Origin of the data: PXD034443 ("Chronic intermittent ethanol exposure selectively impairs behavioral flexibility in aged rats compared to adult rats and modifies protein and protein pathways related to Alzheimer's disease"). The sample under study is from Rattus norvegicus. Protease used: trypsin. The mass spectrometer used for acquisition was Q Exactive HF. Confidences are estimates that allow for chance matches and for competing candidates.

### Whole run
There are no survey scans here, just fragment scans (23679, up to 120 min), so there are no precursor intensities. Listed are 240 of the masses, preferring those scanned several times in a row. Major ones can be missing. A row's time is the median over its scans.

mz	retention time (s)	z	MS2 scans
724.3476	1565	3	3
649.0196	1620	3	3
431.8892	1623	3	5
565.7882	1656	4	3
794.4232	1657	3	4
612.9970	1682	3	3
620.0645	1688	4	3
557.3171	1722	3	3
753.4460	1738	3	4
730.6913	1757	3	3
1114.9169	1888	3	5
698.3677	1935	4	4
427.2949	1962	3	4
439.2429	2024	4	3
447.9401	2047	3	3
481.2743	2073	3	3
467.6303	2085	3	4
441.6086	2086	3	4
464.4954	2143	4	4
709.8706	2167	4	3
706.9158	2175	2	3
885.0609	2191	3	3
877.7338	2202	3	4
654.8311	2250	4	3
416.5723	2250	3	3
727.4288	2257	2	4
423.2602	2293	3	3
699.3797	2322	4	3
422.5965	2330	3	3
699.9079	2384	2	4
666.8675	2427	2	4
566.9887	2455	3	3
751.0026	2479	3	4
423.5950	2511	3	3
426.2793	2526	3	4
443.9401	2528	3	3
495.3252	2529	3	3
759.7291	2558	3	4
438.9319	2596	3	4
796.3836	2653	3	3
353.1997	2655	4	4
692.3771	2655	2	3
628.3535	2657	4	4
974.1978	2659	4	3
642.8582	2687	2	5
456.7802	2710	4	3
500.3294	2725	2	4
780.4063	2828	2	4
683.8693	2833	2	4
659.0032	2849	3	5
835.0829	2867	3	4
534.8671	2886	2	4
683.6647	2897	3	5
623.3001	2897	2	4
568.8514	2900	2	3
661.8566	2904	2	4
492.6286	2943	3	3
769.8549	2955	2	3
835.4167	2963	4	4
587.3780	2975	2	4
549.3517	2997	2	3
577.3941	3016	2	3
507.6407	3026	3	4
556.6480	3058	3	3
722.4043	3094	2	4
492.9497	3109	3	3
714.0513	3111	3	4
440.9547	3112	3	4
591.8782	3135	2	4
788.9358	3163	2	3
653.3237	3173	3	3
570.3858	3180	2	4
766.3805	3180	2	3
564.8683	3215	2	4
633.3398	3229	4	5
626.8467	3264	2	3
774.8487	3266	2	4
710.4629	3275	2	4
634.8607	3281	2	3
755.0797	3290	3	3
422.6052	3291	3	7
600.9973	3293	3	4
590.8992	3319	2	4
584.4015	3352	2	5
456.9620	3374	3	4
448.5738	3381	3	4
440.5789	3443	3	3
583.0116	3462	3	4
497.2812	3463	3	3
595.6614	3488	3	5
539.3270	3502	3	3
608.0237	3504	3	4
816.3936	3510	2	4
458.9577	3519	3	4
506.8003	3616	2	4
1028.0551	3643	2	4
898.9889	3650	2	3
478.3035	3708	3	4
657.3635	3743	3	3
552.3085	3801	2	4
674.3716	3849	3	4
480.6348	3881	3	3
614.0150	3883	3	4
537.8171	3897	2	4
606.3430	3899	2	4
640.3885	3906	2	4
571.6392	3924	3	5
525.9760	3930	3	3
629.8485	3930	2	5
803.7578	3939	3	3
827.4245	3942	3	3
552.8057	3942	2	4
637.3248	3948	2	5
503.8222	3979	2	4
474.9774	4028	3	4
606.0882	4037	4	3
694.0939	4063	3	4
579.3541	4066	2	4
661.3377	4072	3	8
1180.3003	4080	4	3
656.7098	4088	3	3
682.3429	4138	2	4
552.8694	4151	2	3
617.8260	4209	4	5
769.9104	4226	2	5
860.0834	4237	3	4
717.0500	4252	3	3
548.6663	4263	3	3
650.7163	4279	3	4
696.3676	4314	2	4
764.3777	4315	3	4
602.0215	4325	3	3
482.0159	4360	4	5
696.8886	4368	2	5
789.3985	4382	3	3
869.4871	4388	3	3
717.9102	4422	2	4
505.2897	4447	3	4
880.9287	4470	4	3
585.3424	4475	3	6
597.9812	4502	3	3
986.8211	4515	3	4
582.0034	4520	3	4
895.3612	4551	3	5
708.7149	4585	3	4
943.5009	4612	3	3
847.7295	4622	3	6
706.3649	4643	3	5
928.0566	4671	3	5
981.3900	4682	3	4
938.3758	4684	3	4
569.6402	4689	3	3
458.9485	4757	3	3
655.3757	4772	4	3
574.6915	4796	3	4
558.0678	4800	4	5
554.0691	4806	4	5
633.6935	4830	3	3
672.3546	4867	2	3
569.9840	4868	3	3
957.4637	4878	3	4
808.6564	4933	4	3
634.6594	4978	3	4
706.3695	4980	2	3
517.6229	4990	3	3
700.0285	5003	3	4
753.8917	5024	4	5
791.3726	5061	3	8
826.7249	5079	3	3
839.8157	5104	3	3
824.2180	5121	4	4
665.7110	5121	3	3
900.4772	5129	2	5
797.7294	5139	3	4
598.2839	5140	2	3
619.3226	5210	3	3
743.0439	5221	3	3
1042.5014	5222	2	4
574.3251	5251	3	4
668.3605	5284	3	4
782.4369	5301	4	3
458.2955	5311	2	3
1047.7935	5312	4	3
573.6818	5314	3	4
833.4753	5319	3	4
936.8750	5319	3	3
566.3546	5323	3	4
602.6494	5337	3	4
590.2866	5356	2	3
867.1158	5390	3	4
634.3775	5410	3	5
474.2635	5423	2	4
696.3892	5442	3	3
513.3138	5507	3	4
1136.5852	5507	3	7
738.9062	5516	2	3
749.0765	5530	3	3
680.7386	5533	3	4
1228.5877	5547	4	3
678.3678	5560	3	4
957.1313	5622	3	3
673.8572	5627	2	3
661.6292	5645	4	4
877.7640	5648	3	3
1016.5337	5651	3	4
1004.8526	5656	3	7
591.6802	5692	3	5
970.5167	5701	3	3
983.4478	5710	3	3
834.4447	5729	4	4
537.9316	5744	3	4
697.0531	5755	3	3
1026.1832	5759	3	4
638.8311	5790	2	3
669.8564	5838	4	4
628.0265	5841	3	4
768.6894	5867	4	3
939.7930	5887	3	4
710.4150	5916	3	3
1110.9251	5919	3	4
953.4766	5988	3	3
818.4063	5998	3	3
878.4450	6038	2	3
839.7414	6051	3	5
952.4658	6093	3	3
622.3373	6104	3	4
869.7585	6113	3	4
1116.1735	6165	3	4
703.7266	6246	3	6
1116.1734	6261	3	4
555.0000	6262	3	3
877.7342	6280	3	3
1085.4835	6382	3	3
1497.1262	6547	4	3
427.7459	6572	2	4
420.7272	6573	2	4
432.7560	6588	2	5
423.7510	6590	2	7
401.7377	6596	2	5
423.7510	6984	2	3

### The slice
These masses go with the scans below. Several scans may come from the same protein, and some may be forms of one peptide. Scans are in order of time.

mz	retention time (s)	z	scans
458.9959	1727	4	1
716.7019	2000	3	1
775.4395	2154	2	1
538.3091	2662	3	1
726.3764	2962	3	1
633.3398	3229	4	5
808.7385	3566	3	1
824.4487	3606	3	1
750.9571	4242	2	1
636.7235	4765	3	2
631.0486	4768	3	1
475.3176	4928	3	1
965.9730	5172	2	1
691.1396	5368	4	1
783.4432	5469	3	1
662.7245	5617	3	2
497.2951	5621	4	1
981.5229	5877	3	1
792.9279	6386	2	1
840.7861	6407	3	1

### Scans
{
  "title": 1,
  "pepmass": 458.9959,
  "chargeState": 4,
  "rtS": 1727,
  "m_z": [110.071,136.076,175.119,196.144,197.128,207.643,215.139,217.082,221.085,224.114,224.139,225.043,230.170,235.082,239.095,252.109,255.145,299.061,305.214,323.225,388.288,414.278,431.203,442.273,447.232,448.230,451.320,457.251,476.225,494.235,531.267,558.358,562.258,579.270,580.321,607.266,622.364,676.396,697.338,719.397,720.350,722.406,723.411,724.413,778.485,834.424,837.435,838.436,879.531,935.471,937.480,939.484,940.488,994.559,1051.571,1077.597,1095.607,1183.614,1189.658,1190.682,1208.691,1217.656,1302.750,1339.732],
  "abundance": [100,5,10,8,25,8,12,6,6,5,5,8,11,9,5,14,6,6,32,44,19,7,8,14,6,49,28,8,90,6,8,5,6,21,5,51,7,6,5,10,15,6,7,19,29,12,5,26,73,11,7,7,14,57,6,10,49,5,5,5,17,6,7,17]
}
Peak annotations: 451.320: y1 +K(tmtpro), 778.485: y4 +GNR, 879.531: y5 +T, 994.559: y6 +D, 1095.607: y7 +T, 1208.691: y8 +L, 1339.732: y9 +M, 494.235: b4, 1077.597: y7-H2O, 1190.682: y8-H2O, 476.225: b4-H2O, 607.266: b5-H2O, 720.350: b6-H2O, 215.139: a2, 217.082: int(TD), 224.114: int(NH-CO), 252.109: int(NH), 110.071: imm(H), 305.214: intact tag
First choice: ELNHMLTDTGNRK(tmtpro)
Certainty: very high, 99%
From: Protein S100-A16 (S100a16, A6J6N9)

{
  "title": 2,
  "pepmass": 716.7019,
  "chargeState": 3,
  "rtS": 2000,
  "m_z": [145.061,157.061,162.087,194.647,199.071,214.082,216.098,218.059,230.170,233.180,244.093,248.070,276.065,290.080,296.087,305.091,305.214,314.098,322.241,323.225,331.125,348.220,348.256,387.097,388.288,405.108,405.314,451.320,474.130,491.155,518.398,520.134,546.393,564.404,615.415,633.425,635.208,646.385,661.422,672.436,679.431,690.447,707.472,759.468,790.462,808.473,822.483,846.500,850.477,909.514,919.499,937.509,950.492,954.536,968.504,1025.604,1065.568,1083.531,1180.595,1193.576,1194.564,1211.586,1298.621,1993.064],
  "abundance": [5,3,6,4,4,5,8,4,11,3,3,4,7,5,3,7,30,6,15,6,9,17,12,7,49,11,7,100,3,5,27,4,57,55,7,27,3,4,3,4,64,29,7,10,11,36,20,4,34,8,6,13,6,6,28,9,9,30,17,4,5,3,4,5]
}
Peak annotations: 451.320: y1 +K(tmtpro), 564.404: y2 +L, 679.431: y3 +D, 808.473: y4 +E, 968.504: y5 +C(cam), 1083.531: y6 +D, 1211.586: y7 +Q, 1298.621: y8 +S, 546.393: b2 +K(tmtpro)L, 633.425: b3 +S, 690.447: b4 +G, 850.477: b5 +C(cam), 937.509: b6 +S, 1065.568: b7 +Q, 1180.595: b8 +D, 661.422: y3-H2O, 790.462: y4-H2O, 950.492: y5-H2O, 1193.576: y7-H2O, 1194.564: y7-NH3, 615.415: b3-H2O, 672.436: b4-H2O, 919.499: b6-H2O, 405.314: a1, 518.398: a2, 822.483: a5, 909.514: a6, 145.061: int(SG), 216.098: int(SQ), 218.059: int(GC(cam)), 244.093: int(QD), 248.070: int(C(cam)S), 276.065: int(DC(cam)), 290.080: int(C(cam)E), 305.091: int(SGC(cam)), 331.125: int(SQD), 387.097: int(DC(cam)E-H2O), 405.108: int(DC(cam)E), 491.155: int(C(cam)SQD), 520.134: int(DC(cam)ED), 305.214: intact tag
First choice: K(tmtpro)LSGC(cam)SQDC(cam)EDLK(tmtpro)
Certainty: very high, 98%
From: Prolow-density lipoprotein receptor-related protein 1 (Lrp1, G3V928)

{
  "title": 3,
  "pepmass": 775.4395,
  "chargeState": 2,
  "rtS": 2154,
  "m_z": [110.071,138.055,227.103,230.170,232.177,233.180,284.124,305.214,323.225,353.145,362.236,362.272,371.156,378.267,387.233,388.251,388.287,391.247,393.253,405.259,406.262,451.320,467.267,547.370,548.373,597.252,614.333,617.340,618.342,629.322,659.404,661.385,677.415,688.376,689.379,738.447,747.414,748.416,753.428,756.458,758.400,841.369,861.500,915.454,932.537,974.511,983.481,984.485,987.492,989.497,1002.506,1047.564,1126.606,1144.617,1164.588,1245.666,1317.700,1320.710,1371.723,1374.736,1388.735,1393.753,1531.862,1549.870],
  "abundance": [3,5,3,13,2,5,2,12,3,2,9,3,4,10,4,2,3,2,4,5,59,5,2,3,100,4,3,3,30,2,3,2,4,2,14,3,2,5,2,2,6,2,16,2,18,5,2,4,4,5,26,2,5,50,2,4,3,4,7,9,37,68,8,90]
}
Peak annotations: 451.320: y1 +K(tmtpro), 548.373: y2 +P, 677.415: y3 +E, 861.500: y5 +SP, 932.537: y6 +A, 1047.564: y7 +D, 1144.617: y8 +P, 406.262: b1 +(tmtpro)-T, 618.342: b3 +PD, 689.379: b4 +A, 1002.506: b7 +SPE, 659.404: y3-H2O, 756.458: y4-H2O, 1126.606: y8-H2O, 758.400: b5-H2O, 378.267: a1, 661.385: a4, 974.511: a7, 1549.870: parent, 227.103: int(PE), 284.124: int(PDA), 371.156: int(PDAS), 597.252: int(PDASPE), 305.214: intact tag
First choice: (tmtpro)-TPDASPEPK(tmtpro)
Certainty: very high, 99%
From: 26S proteasome non-ATPase regulatory subunit 1 (Psmd1, O88761)

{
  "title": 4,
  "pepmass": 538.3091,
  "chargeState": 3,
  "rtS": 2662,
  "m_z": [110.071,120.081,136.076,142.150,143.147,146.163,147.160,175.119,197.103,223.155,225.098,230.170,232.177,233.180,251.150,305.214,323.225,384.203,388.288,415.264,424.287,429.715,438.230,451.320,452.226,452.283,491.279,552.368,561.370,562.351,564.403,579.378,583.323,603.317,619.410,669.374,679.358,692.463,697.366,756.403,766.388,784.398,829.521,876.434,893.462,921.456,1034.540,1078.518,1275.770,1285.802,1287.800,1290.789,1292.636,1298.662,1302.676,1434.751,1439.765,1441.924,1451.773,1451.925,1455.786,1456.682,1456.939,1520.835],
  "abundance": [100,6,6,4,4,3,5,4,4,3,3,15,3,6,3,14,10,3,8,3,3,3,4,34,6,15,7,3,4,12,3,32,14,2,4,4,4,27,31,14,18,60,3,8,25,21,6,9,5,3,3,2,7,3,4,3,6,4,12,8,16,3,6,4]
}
Peak annotations: 451.320: y1 +K(tmtpro), 579.378: y2 +Q, 692.463: y3 +L, 829.521: y4 +H, 415.264: y4++, 452.283: b1 +(tmtpro)-F, 583.323: b2 +M, 697.366: b3 +N, 784.398: b4 +S, 921.456: b5 +H, 1034.540: b6 +L, 561.370: y2-H2O, 562.351: y2-NH3, 679.358: b3-H2O, 766.388: b4-H2O, 452.226: b5-H2O++, 424.287: a1, 669.374: a3, 756.403: a4, 893.462: a5, 197.103: int(SH-CO), 223.155: int(HL-CO), 225.098: int(SH), 251.150: int(HL), 110.071: imm(H), 120.081: imm(F), 305.214: intact tag
First choice: (tmtpro)-FMNSHLQK(tmtpro)
Certainty: very high, 99%
From: Probable ATP-dependent RNA helicase DDX6 (Ddx6, D3ZD73)

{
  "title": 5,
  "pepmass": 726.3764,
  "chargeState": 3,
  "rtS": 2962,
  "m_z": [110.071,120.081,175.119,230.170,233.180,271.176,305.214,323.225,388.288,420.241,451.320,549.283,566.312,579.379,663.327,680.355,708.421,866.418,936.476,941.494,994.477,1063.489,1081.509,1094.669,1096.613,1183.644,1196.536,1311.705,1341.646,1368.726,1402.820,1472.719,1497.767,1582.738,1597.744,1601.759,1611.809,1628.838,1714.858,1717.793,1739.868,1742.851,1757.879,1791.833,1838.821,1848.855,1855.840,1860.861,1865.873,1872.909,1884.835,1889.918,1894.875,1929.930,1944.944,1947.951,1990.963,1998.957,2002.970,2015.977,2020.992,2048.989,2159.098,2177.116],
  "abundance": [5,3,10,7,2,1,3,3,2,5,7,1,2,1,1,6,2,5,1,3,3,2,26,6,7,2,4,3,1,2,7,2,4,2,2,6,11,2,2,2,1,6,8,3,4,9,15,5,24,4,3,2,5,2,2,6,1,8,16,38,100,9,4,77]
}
Peak annotations: 175.119: y1 +R, 566.312: y4 +MFL, 680.355: y5 +N, 866.418: y7 +GE, 994.477: y8 +Q, 1081.509: y9 +S, 1196.536: y10 +D, 1628.838: y11 +K(tmtpro), 1757.879: y12 +E, 420.241: b1 +(tmtpro)-D, 549.283: b2 +E, 1096.613: b4 +K(tmtpro)D, 1183.644: b5 +S, 1311.705: b6 +Q, 1368.726: b7 +G, 1497.767: b8 +E, 1611.809: b9 +N, 1742.851: b10 +M, 1889.918: b11 +F, 271.176: y2-NH3, 663.327: y5-NH3, 1063.489: y9-H2O, 1739.868: y12-H2O, 1714.858: a10, 2177.116: parent, 120.081: imm(F), 305.214: intact tag
First choice: (tmtpro)-DEK(tmtpro)DSQGENMFLR
Certainty: very high, 99%
From: Nuclear pore complex protein Nup93 (Nup93, Q66HC5)

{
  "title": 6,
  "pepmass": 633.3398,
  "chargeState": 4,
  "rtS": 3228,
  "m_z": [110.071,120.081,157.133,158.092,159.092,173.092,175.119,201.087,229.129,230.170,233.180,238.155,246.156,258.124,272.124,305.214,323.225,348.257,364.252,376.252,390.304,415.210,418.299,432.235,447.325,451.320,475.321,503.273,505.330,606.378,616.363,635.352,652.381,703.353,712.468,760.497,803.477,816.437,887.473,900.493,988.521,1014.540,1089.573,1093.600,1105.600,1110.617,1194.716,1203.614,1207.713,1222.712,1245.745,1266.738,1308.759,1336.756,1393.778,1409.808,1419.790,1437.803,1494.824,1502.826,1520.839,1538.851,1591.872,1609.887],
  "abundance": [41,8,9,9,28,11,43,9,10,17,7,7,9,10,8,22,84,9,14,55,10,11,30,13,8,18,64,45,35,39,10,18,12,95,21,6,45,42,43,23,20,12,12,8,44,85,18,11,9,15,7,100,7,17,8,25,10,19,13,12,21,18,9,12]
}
Peak annotations: no ion series assigned
First choice: unassigned

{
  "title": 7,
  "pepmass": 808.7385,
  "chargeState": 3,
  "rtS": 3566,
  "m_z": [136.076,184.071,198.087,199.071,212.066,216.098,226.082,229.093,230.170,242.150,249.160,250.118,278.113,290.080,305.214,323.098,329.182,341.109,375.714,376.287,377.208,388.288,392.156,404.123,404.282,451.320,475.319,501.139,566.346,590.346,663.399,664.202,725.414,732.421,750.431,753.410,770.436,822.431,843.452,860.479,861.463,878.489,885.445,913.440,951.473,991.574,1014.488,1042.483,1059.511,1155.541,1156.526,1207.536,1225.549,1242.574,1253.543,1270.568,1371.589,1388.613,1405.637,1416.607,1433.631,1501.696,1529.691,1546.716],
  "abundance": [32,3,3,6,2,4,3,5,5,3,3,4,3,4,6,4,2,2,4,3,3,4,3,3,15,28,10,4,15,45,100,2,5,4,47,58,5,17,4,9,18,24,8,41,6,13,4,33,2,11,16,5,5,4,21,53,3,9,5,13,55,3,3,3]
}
Peak annotations: 451.320: y1 +K(tmtpro), 566.346: y2 +D, 663.399: y3 +P, 750.431: y4 +S, 878.489: y5 +Q, 991.574: y6 +I, 404.282: b1 +(tmtpro)-V, 475.319: b2 +A, 590.346: b3 +D, 753.410: b4 +Y, 913.440: b5 +C(cam), 1042.483: b6 +E, 1156.526: b7 +N, 1270.568: b8 +N, 1433.631: b9 +Y, 1546.716: b10 +I, 732.421: y4-H2O, 860.479: y5-H2O, 861.463: y5-NH3, 1253.543: b8-NH3, 1416.607: b9-NH3, 1529.691: b10-NH3, 376.287: a1, 725.414: a4, 885.445: a5, 1014.488: a6, 1242.574: a8, 1405.637: a9, 198.087: int(QS-H2O), 216.098: int(QS), 229.093: int(NN), 242.150: int(IQ), 250.118: int(NY-CO), 278.113: int(NY), 290.080: int(C(cam)E), 329.182: int(IQS), 392.156: int(NNY), 404.123: int(C(cam)EN), 136.076: imm(Y), 305.214: intact tag
First choice: (tmtpro)-VADYC(cam)ENNYIQSPDK(tmtpro)
Certainty: very high, 99%
From: Abl-interactor 2 (Abi2, A0ABK0L5F0)

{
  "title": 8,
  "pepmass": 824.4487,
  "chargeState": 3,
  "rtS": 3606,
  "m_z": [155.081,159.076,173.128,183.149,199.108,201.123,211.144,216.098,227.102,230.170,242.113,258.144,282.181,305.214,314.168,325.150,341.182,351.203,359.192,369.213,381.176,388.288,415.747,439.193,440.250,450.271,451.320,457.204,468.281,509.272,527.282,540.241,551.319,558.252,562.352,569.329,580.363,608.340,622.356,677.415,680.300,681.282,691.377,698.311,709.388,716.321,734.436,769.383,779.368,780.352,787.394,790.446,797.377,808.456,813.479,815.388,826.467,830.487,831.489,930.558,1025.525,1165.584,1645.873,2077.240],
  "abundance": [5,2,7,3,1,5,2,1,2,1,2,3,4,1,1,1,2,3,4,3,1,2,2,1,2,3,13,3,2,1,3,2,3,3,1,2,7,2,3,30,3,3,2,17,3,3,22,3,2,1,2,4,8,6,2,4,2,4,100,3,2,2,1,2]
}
Peak annotations: 451.320: y1 +K(tmtpro), 580.363: y2 +E, 677.415: y3 +P, 734.436: y4 +G, 831.489: y5 +P, 930.558: y6 +V, 1645.873: y14, 201.123: b2 +TV, 258.144: b3 +G, 359.192: b4 +T, 569.329: b6 +PI, 826.467: b9 +ASV, 562.352: y2-H2O, 813.479: y5-H2O, 341.182: b4-H2O, 551.319: b6-H2O, 622.356: b7-H2O, 709.388: b8-H2O, 808.456: b9-H2O, 173.128: a2, 155.081: int(PG), 159.076: int(GT), 183.149: int(PI-CO), 199.108: int(TP), 211.144: int(PI), 216.098: int(TN), 227.102: int(PE), 242.113: int(PGS), 282.181: int(PIA), 351.203: int(VPGP), 369.213: int(GTPI), 381.176: int(PGPE), 457.204: int(PGSTN), 468.281: int(PIASV), 558.252: int(PGSTNT), 305.214: intact tag
First choice: TVGTPIASVPGSTNTGTVPGPEK(tmtpro)
Certainty: very high, 99%
From: 26S proteasome non-ATPase regulatory subunit 1 (Psmd1, O88761)

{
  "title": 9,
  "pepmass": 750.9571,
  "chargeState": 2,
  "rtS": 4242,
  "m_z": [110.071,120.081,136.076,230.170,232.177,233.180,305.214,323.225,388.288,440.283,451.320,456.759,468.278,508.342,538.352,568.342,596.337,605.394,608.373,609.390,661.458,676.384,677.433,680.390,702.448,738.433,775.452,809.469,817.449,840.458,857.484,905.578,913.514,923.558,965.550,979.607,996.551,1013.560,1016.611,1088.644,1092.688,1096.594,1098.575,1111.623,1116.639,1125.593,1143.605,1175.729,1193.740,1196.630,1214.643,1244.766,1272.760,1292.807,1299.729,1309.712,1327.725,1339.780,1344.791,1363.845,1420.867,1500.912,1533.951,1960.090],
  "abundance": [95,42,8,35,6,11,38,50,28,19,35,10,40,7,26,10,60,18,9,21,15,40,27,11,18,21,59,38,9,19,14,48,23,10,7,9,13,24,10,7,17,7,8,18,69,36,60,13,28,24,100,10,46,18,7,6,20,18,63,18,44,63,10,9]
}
Peak annotations: 661.458: y3 +K(tmtpro)PL, 905.578: y5 +PF, 468.278: b1 +(tmtpro)-Y, 596.337: b2 +Q, 840.458: b4 +PF, 1272.760: b5 +K(tmtpro), 1016.611: y6-NH3, 440.283: a1, 568.342: a2, 1244.766: a5, 1500.912: parent, 120.081: imm(F), 136.076: imm(Y), 305.214: intact tag
First choice: (tmtpro)-YQPFK(tmtpro)PL
Certainty: high, 85%
From: 26S proteasome non-ATPase regulatory subunit 1 (Psmd1, O88761)

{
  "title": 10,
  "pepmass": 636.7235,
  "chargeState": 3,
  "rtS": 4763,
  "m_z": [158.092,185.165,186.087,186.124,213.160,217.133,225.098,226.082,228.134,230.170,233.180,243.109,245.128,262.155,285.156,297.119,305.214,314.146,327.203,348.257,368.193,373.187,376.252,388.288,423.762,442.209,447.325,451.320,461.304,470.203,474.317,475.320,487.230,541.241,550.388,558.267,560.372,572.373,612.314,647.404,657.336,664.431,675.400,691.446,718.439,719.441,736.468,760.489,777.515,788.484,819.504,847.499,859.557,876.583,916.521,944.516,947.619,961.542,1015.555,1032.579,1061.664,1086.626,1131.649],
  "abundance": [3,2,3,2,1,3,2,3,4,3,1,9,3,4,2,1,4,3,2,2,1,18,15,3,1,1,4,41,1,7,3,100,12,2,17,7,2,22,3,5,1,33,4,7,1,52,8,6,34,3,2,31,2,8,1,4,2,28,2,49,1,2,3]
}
Peak annotations: 451.320: y1 +K(tmtpro), 550.388: y2 +V, 664.431: y3 +N, 777.515: y4 +L, 876.583: y5 +V, 947.619: y6 +A, 474.317: y6++, 1061.664: y7 +N, 376.252: b1 +(tmtpro)-A, 475.320: b2 +V, 572.373: b3 +P, 719.441: b4 +F, 847.499: b5 +Q, 961.542: b6 +N, 1032.579: b7 +A, 1131.649: b8 +V, 647.404: y3-NH3, 760.489: y4-NH3, 859.557: y5-NH3, 944.516: b6-NH3, 1015.555: b7-NH3, 348.257: a1, 447.325: a2, 691.446: a4, 819.504: a5, 158.092: int(NA-CO), 185.165: int(VL-CO), 186.087: int(NA), 213.160: int(VL), 217.133: int(PF-CO), 228.134: int(LN), 243.109: int(QN), 245.128: int(PF), 285.156: int(NAV), 314.146: int(QNA), 327.203: int(VLN), 373.187: int(PFQ), 487.230: int(PFQN), 558.267: int(PFQNA), 657.336: int(PFQNAV), 305.214: intact tag
First choice: (tmtpro)-AVPFQNAVLNVK(tmtpro)
Certainty: very high, 99%
From: ADP-ribosylation factor like GTPase 15 (Arl15, A0ABK0LJG8)

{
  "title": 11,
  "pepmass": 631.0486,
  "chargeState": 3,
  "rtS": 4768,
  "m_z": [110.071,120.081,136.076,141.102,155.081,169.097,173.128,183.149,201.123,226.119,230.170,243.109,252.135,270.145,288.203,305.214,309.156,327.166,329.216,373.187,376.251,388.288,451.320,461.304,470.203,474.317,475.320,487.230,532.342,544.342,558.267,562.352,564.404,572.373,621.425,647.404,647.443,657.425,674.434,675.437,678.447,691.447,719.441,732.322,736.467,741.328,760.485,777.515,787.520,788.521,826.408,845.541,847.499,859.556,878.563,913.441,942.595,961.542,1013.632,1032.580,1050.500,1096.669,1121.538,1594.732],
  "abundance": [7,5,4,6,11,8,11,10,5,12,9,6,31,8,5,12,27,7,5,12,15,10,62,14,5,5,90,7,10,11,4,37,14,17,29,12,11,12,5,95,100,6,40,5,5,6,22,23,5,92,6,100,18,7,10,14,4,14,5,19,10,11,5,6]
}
Relative to scan 10, this peptide measures about 17.02 Da lighter. Recurring here: scan 10's b1, b2, b3, b4, b5, b6, b7 and y1. Moved by the same mass: scan 10's y3 to 647.404, y4 to 760.485, y5 to 859.556.
Peak annotations: 451.320: y1 +K(tmtpro), 647.404: y3 +N(-nh3)V, 760.485: y4 +L, 859.556: y5 +V, 376.251: b1 +(tmtpro)-A, 475.320: b2 +V, 572.373: b3 +P, 719.441: b4 +F, 847.499: b5 +Q, 961.542: b6 +N, 1032.580: b7 +A, 691.447: a4, 373.187: int(PFQ), 487.230: int(PFQN), 558.267: int(PFQNA), 120.081: imm(F), 305.214: intact tag
First choice: (tmtpro)-AVPFQNAVLN(-nh3)VK(tmtpro)
Certainty: moderate, 70%
From: ADP-ribosylation factor like GTPase 15 (Arl15, A0ABK0LJG8), if the peptide is right

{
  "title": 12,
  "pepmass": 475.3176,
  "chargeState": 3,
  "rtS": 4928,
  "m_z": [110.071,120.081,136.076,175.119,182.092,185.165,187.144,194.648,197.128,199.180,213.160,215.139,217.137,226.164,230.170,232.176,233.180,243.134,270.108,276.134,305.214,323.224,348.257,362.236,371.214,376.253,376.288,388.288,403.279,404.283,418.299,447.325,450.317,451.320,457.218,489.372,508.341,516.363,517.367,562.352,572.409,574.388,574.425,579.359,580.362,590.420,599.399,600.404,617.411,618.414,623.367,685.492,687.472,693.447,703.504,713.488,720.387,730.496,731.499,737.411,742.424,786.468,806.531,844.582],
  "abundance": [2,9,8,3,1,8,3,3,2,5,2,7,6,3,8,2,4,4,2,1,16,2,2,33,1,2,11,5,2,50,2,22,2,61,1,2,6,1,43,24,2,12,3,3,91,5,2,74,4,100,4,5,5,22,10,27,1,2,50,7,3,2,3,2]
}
Peak annotations: 451.320: y1 +K(tmtpro), 226.164: y1++, 580.362: y2 +E, 693.447: y3 +I, 806.531: y4 +L, 404.283: b1 +(tmtpro)-V, 517.367: b2 +L, 618.414: b3 +T, 731.499: b4 +L, 844.582: b5 +I, 562.352: y2-H2O, 600.404: b3-H2O, 713.488: b4-H2O, 376.288: a1, 489.372: a2, 590.420: a3, 703.504: a4, 187.144: int(LT-CO), 197.128: int(LT-H2O), 215.139: int(LT), 243.134: int(IE), 305.214: intact tag
First choice: (tmtpro)-VLTLIEK(tmtpro)
Certainty: low, 55%
Alternatives: (tmtpro)-VITLIEK(tmtpro) [low, 45%]
From: Prolow-density lipoprotein receptor-related protein 1 (Lrp1, G3V928)

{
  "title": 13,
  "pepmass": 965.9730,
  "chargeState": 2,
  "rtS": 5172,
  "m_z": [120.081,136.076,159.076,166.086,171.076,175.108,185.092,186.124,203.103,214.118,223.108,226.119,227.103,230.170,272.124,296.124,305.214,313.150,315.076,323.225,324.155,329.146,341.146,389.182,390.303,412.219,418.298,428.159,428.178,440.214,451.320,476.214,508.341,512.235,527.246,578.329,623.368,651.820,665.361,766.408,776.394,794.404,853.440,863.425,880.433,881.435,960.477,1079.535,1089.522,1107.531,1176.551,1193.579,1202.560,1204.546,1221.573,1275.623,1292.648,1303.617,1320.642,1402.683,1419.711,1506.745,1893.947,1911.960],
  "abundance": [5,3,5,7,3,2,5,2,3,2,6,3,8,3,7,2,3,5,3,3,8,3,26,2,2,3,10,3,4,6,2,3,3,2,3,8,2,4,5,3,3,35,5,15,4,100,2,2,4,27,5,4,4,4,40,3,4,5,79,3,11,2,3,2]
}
Peak annotations: 166.086: y1 +F, 223.108: y2 +G, 324.155: y3 +T, 512.235: y5 +ST, 418.298: b1 +(tmtpro)-L, 578.329: b2 +C(cam), 665.361: b3 +S, 794.404: b4 +E, 881.435: b5 +S, 1107.531: b7 +PE, 1221.573: b8 +N, 1320.642: b9 +V, 1419.711: b10 +V, 1506.745: b11 +S, 776.394: b4-H2O, 863.425: b5-H2O, 960.477: b6-H2O, 1089.522: b7-H2O, 1204.546: b8-NH3, 1303.617: b9-NH3, 1402.683: b10-NH3, 390.303: a1, 766.408: a4, 853.440: a5, 1079.535: a7, 1193.579: a8, 1292.648: a9, 159.076: int(TG), 175.108: int(TT-CO), 185.092: int(SP), 186.124: int(NV-CO), 203.103: int(TT), 214.118: int(NV), 227.103: int(PE), 341.146: int(PEN), 428.178: int(SPEN), 440.214: int(PENV), 120.081: imm(F), 305.214: intact tag
First choice: (tmtpro)-LC(cam)SESPENVVSTTGF
Certainty: very high, 99%
From: ADP-ribosylation factor like GTPase 15 (Arl15, A0ABK0LJG8)

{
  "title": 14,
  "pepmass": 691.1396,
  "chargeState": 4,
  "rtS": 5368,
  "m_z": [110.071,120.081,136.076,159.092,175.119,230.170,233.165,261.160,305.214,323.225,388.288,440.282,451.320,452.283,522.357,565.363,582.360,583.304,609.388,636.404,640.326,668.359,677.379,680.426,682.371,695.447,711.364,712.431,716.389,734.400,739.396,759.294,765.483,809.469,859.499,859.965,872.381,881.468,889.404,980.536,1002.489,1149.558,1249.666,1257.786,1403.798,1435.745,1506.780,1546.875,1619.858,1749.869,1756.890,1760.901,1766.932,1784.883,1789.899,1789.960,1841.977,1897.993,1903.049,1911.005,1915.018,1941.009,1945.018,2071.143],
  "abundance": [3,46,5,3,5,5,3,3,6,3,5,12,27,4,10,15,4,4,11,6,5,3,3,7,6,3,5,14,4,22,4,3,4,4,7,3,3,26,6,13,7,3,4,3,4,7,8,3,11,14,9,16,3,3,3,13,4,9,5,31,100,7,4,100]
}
Peak annotations: no ion series assigned
First choice: unassigned

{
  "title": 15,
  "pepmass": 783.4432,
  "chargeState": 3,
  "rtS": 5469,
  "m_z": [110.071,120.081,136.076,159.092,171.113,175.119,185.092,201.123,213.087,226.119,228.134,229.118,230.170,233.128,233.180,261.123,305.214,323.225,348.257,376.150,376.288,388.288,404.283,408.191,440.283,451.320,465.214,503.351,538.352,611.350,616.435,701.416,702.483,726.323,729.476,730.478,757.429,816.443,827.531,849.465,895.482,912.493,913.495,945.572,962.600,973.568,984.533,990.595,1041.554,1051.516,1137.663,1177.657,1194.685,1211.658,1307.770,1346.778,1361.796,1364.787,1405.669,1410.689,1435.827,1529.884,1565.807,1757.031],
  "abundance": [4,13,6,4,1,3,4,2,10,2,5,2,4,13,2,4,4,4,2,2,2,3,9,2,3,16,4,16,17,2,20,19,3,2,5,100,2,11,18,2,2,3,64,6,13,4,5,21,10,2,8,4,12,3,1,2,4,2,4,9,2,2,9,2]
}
Peak annotations: 451.320: y1 +K(tmtpro), 538.352: y2 +S, 701.416: y3 +Y, 816.443: y4 +D, 913.495: y5 +P, 984.533: y6 +A, 1041.554: y7 +G, 1211.658: y9 +GL, 404.283: b1 +(tmtpro)-V, 503.351: b2 +V, 616.435: b3 +I, 730.478: b4 +N, 827.531: b5 +P, 990.595: b6 +Y, 1137.663: b7 +F, 1194.685: b8 +G, 1307.770: b9 +L, 1364.787: b10 +G, 1435.827: b11 +A, 895.482: y5-H2O, 973.568: b6-NH3, 1177.657: b8-NH3, 1346.778: b10-H2O, 376.288: a1, 702.483: a4, 962.600: a6, 171.113: int(GL), 185.092: int(PD-CO), 213.087: int(PD), 226.119: int(GAP), 228.134: int(IN), 233.128: int(PY-CO), 261.123: int(PY), 376.150: int(PDY), 408.191: int(PYF), 465.214: int(PYFG), 120.081: imm(F), 136.076: imm(Y), 305.214: intact tag
First choice: (tmtpro)-VVINPYFGLGAPDYSK(tmtpro)
Certainty: very high, 99%
From: Krev interaction trapped protein 1 (Krit1, A6K277)

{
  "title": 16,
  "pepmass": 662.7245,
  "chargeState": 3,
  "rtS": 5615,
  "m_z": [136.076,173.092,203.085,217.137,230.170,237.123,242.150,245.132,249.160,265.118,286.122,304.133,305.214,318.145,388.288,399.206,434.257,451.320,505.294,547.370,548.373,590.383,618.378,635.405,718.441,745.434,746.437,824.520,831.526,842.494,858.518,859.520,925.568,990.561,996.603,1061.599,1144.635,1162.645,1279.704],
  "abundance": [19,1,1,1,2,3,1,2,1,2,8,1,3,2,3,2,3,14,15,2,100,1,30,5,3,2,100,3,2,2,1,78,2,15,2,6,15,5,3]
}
Peak annotations: 451.320: y1 +K(tmtpro), 548.373: y2 +P, 824.520: y4 +YL, 925.568: y5 +T, 996.603: y6 +A, 434.257: b1 +(tmtpro)-E, 505.294: b2 +A, 618.378: b3 +L, 746.437: b4 +Q, 859.520: b5 +L, 990.561: b6 +M, 1061.599: b7 +A, 1162.645: b8 +T, 842.494: b5-NH3, 1144.635: b8-H2O, 590.383: a3, 718.441: a4, 831.526: a5, 173.092: int(AT), 203.085: int(MA), 217.137: int(LM-CO), 237.123: int(TY-CO), 242.150: int(LQ), 245.132: int(LM), 265.118: int(TY), 286.122: int(MAT-H2O), 304.133: int(MAT), 136.076: imm(Y), 305.214: intact tag
First choice: (tmtpro)-EALQLMATYLPK(tmtpro)
Certainty: very high, 99%
From: 26S proteasome non-ATPase regulatory subunit 1 (Psmd1, O88761)

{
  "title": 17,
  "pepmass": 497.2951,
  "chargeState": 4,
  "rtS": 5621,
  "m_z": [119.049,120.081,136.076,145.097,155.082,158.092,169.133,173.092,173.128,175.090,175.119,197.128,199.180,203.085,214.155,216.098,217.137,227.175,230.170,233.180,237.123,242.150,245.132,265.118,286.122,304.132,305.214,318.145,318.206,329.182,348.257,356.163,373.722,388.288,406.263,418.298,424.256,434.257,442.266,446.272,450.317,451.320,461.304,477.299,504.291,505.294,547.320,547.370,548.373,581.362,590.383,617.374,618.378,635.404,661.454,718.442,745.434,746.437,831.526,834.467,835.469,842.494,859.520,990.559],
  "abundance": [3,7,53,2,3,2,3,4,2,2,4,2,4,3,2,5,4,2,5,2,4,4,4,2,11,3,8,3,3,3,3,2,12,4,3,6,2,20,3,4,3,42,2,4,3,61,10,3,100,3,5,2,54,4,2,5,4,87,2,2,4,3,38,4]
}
Same neutral mass as scan 16, at another charge and at about the same time. Shared peaks include scan 16's b1, b2, b3, b4, b5, b6, y1 and y2.
Peak annotations: 451.320: y1 +K(tmtpro), 548.373: y2 +P, 661.454: y3 +L, 434.257: b1 +(tmtpro)-E, 505.294: b2 +A, 618.378: b3 +L, 746.437: b4 +Q, 859.520: b5 +L, 990.559: b6 +M, 842.494: b5-NH3, 406.263: a1, 477.299: a2, 590.383: a3, 718.442: a4, 831.526: a5, 145.097: int(AT-CO), 155.082: int(AT-H2O), 173.092: int(AT), 175.090: int(MA-CO), 203.085: int(MA), 214.155: int(LQ-CO), 217.137: int(LM-CO), 237.123: int(TY-CO), 242.150: int(LQ), 245.132: int(LM), 265.118: int(TY), 286.122: int(MAT-H2O), 304.132: int(MAT), 136.076: imm(Y), 305.214: intact tag
First choice: (tmtpro)-EALQLMATYLPK(tmtpro)
Certainty: very high, 99%
From: 26S proteasome non-ATPase regulatory subunit 1 (Psmd1, O88761)

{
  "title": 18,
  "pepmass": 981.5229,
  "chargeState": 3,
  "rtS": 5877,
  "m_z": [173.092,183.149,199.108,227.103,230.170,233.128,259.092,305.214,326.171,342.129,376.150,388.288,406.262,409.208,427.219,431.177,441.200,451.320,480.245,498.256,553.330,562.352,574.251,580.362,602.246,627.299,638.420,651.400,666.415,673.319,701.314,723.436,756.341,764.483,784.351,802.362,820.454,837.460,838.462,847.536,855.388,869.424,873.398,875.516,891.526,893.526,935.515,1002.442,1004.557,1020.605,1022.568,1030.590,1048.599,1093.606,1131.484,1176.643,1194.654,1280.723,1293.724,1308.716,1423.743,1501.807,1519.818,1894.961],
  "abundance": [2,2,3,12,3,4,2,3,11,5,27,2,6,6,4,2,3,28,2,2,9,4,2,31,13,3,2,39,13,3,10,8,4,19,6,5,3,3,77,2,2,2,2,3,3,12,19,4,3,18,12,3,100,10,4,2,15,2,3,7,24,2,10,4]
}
Peak annotations: 451.320: y1 +K(tmtpro), 580.362: y2 +E, 651.400: y3 +A, 764.483: y4 +L, 893.526: y5 +E, 1022.568: y6 +E, 1093.606: y7 +A, 1194.654: y8 +T, 1293.724: y9 +V, 1519.818: y11 +PE, 1894.961: y14 +PYD, 406.262: b1 +(tmtpro)-T, 553.330: b2 +F, 666.415: b3 +L, 723.436: b4 +G, 838.462: b5 +D, 935.515: b6 +P, 1048.599: b7 +I, 1308.716: b9 +PY, 1423.743: b10 +D, 562.352: y2-H2O, 875.516: y5-H2O, 1004.557: y6-H2O, 1176.643: y8-H2O, 1501.807: y11-H2O, 820.454: b5-H2O, 1030.590: b7-H2O, 638.420: a3, 1020.605: a7, 1280.723: a9, 173.092: int(TA), 199.108: int(PE-CO), 227.103: int(PE), 259.092: int(EE), 326.171: int(DPI), 342.129: int(DPE), 376.150: int(PYD), 427.219: int(PEVT), 431.177: int(TAEE), 441.200: int(DPEV), 498.256: int(PEVTA), 602.246: int(PYDPE), 627.299: int(PEVTAE), 701.314: int(PYDPEV), 305.214: intact tag
First choice: (tmtpro)-TFLGDPIPYDPEVTAEELAEK(tmtpro)
Certainty: very high, 99%
From: Transmembrane protein 68 (Tmem68, D3ZF19)

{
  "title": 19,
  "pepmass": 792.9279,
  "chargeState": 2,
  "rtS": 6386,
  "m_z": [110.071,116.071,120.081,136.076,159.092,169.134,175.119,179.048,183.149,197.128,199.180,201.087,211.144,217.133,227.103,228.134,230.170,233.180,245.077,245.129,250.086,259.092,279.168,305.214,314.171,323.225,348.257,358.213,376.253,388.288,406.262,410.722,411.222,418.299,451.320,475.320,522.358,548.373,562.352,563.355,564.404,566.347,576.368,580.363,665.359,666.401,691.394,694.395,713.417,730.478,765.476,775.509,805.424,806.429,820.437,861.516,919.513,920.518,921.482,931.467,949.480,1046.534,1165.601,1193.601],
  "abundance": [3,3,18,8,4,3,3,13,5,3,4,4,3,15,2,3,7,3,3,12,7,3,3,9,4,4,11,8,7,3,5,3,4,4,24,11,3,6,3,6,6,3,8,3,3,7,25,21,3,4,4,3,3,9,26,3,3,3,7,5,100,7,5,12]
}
Peak annotations: 279.168: y2 +IF, 376.253: b1 +(tmtpro)-A, 475.320: b2 +V, 576.368: b3 +T, 691.394: b4 +D, 820.437: b5 +E, 949.480: b6 +E, 1046.534: b7 +P, 1193.601: b8 +F, 931.467: b6-H2O, 348.257: a1, 548.373: a3, 921.482: a6, 1165.601: a8, 217.133: int(PF-CO), 227.103: int(EP), 245.077: int(DE), 245.129: int(PF), 259.092: int(EE), 358.213: int(PFL), 120.081: imm(F), 305.214: intact tag
First choice: (tmtpro)-AVTDEEPFLIF
Certainty: very high, 99%
From: Prolow-density lipoprotein receptor-related protein 1 (Lrp1, G3V928)

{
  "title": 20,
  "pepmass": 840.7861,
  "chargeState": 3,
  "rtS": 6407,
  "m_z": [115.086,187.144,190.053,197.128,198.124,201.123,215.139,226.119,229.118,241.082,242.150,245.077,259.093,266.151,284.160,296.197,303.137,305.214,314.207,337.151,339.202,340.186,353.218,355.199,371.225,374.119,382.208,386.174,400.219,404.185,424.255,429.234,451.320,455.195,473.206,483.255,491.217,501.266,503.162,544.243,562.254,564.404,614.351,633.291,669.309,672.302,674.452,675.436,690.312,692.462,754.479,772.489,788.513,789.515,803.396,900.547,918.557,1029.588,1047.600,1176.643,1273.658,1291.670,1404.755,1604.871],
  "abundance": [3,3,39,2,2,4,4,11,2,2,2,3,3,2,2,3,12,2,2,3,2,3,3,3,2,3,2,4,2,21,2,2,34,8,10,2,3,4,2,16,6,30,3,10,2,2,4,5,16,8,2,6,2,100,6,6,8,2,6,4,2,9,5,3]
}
Peak annotations: 451.320: y1 +K(tmtpro), 564.404: y2 +L, 692.462: y3 +Q, 789.515: y4 +P, 918.557: y5 +E, 1047.600: y6 +E, 1176.643: y7 +E, 1291.670: y8 +D, 1404.755: y9 +L, 1604.871: y11 +SL, 190.053: b1 +(ac)-M(ox), 303.137: b2 +I, 404.185: b3 +T, 491.217: b4 +S, 562.254: b5 +A, 633.291: b6 +A, 690.312: b7 +G, 803.396: b8 +I, 674.452: y3-H2O, 675.436: y3-NH3, 772.489: y4-NH3, 900.547: y5-H2O, 1029.588: y6-H2O, 1273.658: y8-H2O, 340.186: b3-CH4SO, 386.174: b3-H2O, 473.206: b4-H2O, 544.243: b5-H2O, 672.302: b7-H2O, 187.144: int(IT-CO), 197.128: int(IT-H2O), 198.124: int(PQ-CO), 201.123: int(IS), 215.139: int(IT), 226.119: int(PQ), 229.118: int(LD), 241.082: int(EE-H2O), 242.150: int(QL), 245.077: int(DE), 259.093: int(EE), 296.197: int(IIS-H2O), 314.207: int(IIS), 339.202: int(PQL), 374.119: int(DEE), 429.234: int(SLLD), 503.162: int(DEEE), 305.214: intact tag
First choice: (ac)-M(ox)ITSAAGIISLLDEEEPQLK(tmtpro)
Certainty: very high, 99%
From: 26S proteasome non-ATPase regulatory subunit 1 (Psmd1, O88761)

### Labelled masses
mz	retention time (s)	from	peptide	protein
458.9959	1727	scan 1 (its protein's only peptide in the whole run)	ELNHMLTDTGNRK(tmtpro)	S100a16 (rests on one peptide)
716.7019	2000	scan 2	K(tmtpro)LSGC(cam)SQDC(cam)EDLK(tmtpro)	Lrp1
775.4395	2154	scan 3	(tmtpro)-TPDASPEPK(tmtpro)	Psmd1
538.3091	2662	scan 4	(tmtpro)-FMNSHLQK(tmtpro)	Ddx6
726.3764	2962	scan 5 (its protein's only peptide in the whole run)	(tmtpro)-DEK(tmtpro)DSQGENMFLR	Nup93 (rests on one peptide)
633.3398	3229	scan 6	no label	-
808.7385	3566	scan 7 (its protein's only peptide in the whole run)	(tmtpro)-VADYC(cam)ENNYIQSPDK(tmtpro)	Abi2 (rests on one peptide)
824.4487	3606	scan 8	TVGTPIASVPGSTNTGTVPGPEK(tmtpro)	Psmd1
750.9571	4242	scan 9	(tmtpro)-YQPFK(tmtpro)PL	Psmd1
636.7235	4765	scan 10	(tmtpro)-AVPFQNAVLNVK(tmtpro)	Arl15
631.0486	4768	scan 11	(tmtpro)-AVPFQNAVLN(-nh3)VK(tmtpro) (uncertain)	Arl15, if the peptide is right
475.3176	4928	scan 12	(tmtpro)-VLTLIEK(tmtpro) (I or L uncertain)	Lrp1
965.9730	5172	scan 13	(tmtpro)-LC(cam)SESPENVVSTTGF	Arl15
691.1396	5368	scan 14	no label	-
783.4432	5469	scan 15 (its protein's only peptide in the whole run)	(tmtpro)-VVINPYFGLGAPDYSK(tmtpro)	Krit1 (rests on one peptide)
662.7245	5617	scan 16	(tmtpro)-EALQLMATYLPK(tmtpro)	Psmd1
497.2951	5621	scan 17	(tmtpro)-EALQLMATYLPK(tmtpro)	Psmd1
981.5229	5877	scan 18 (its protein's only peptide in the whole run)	(tmtpro)-TFLGDPIPYDPEVTAEELAEK(tmtpro)	Tmem68 (rests on one peptide)
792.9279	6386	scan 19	(tmtpro)-AVTDEEPFLIF	Lrp1
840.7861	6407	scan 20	(ac)-M(ox)ITSAAGIISLLDEEEPQLK(tmtpro)	Psmd1

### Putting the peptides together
- Scans 2, 12 and 19: 3 peptides of Prolow-density lipoprotein receptor-related protein 1 (Lrp1, G3V928). These scans cover residues 2369-2375, 2949-2961 and 3024-3034 of its 4545 residues.
- Scans 3, 8, 9, 16, 17 and 20: 5 peptides of 26S proteasome non-ATPase regulatory subunit 1 (Psmd1, O88761). These scans cover residues 1-20, 270-292, 311-319, 418-429 and 900-906 of its 953 residues.
- Scans 10 and 13: 2 peptides of ADP-ribosylation factor like GTPase 15 (Arl15, A0ABK0LJG8). These scans cover residues 105-119 and 123-134 of its 257 residues. Scan 11 may belong here too.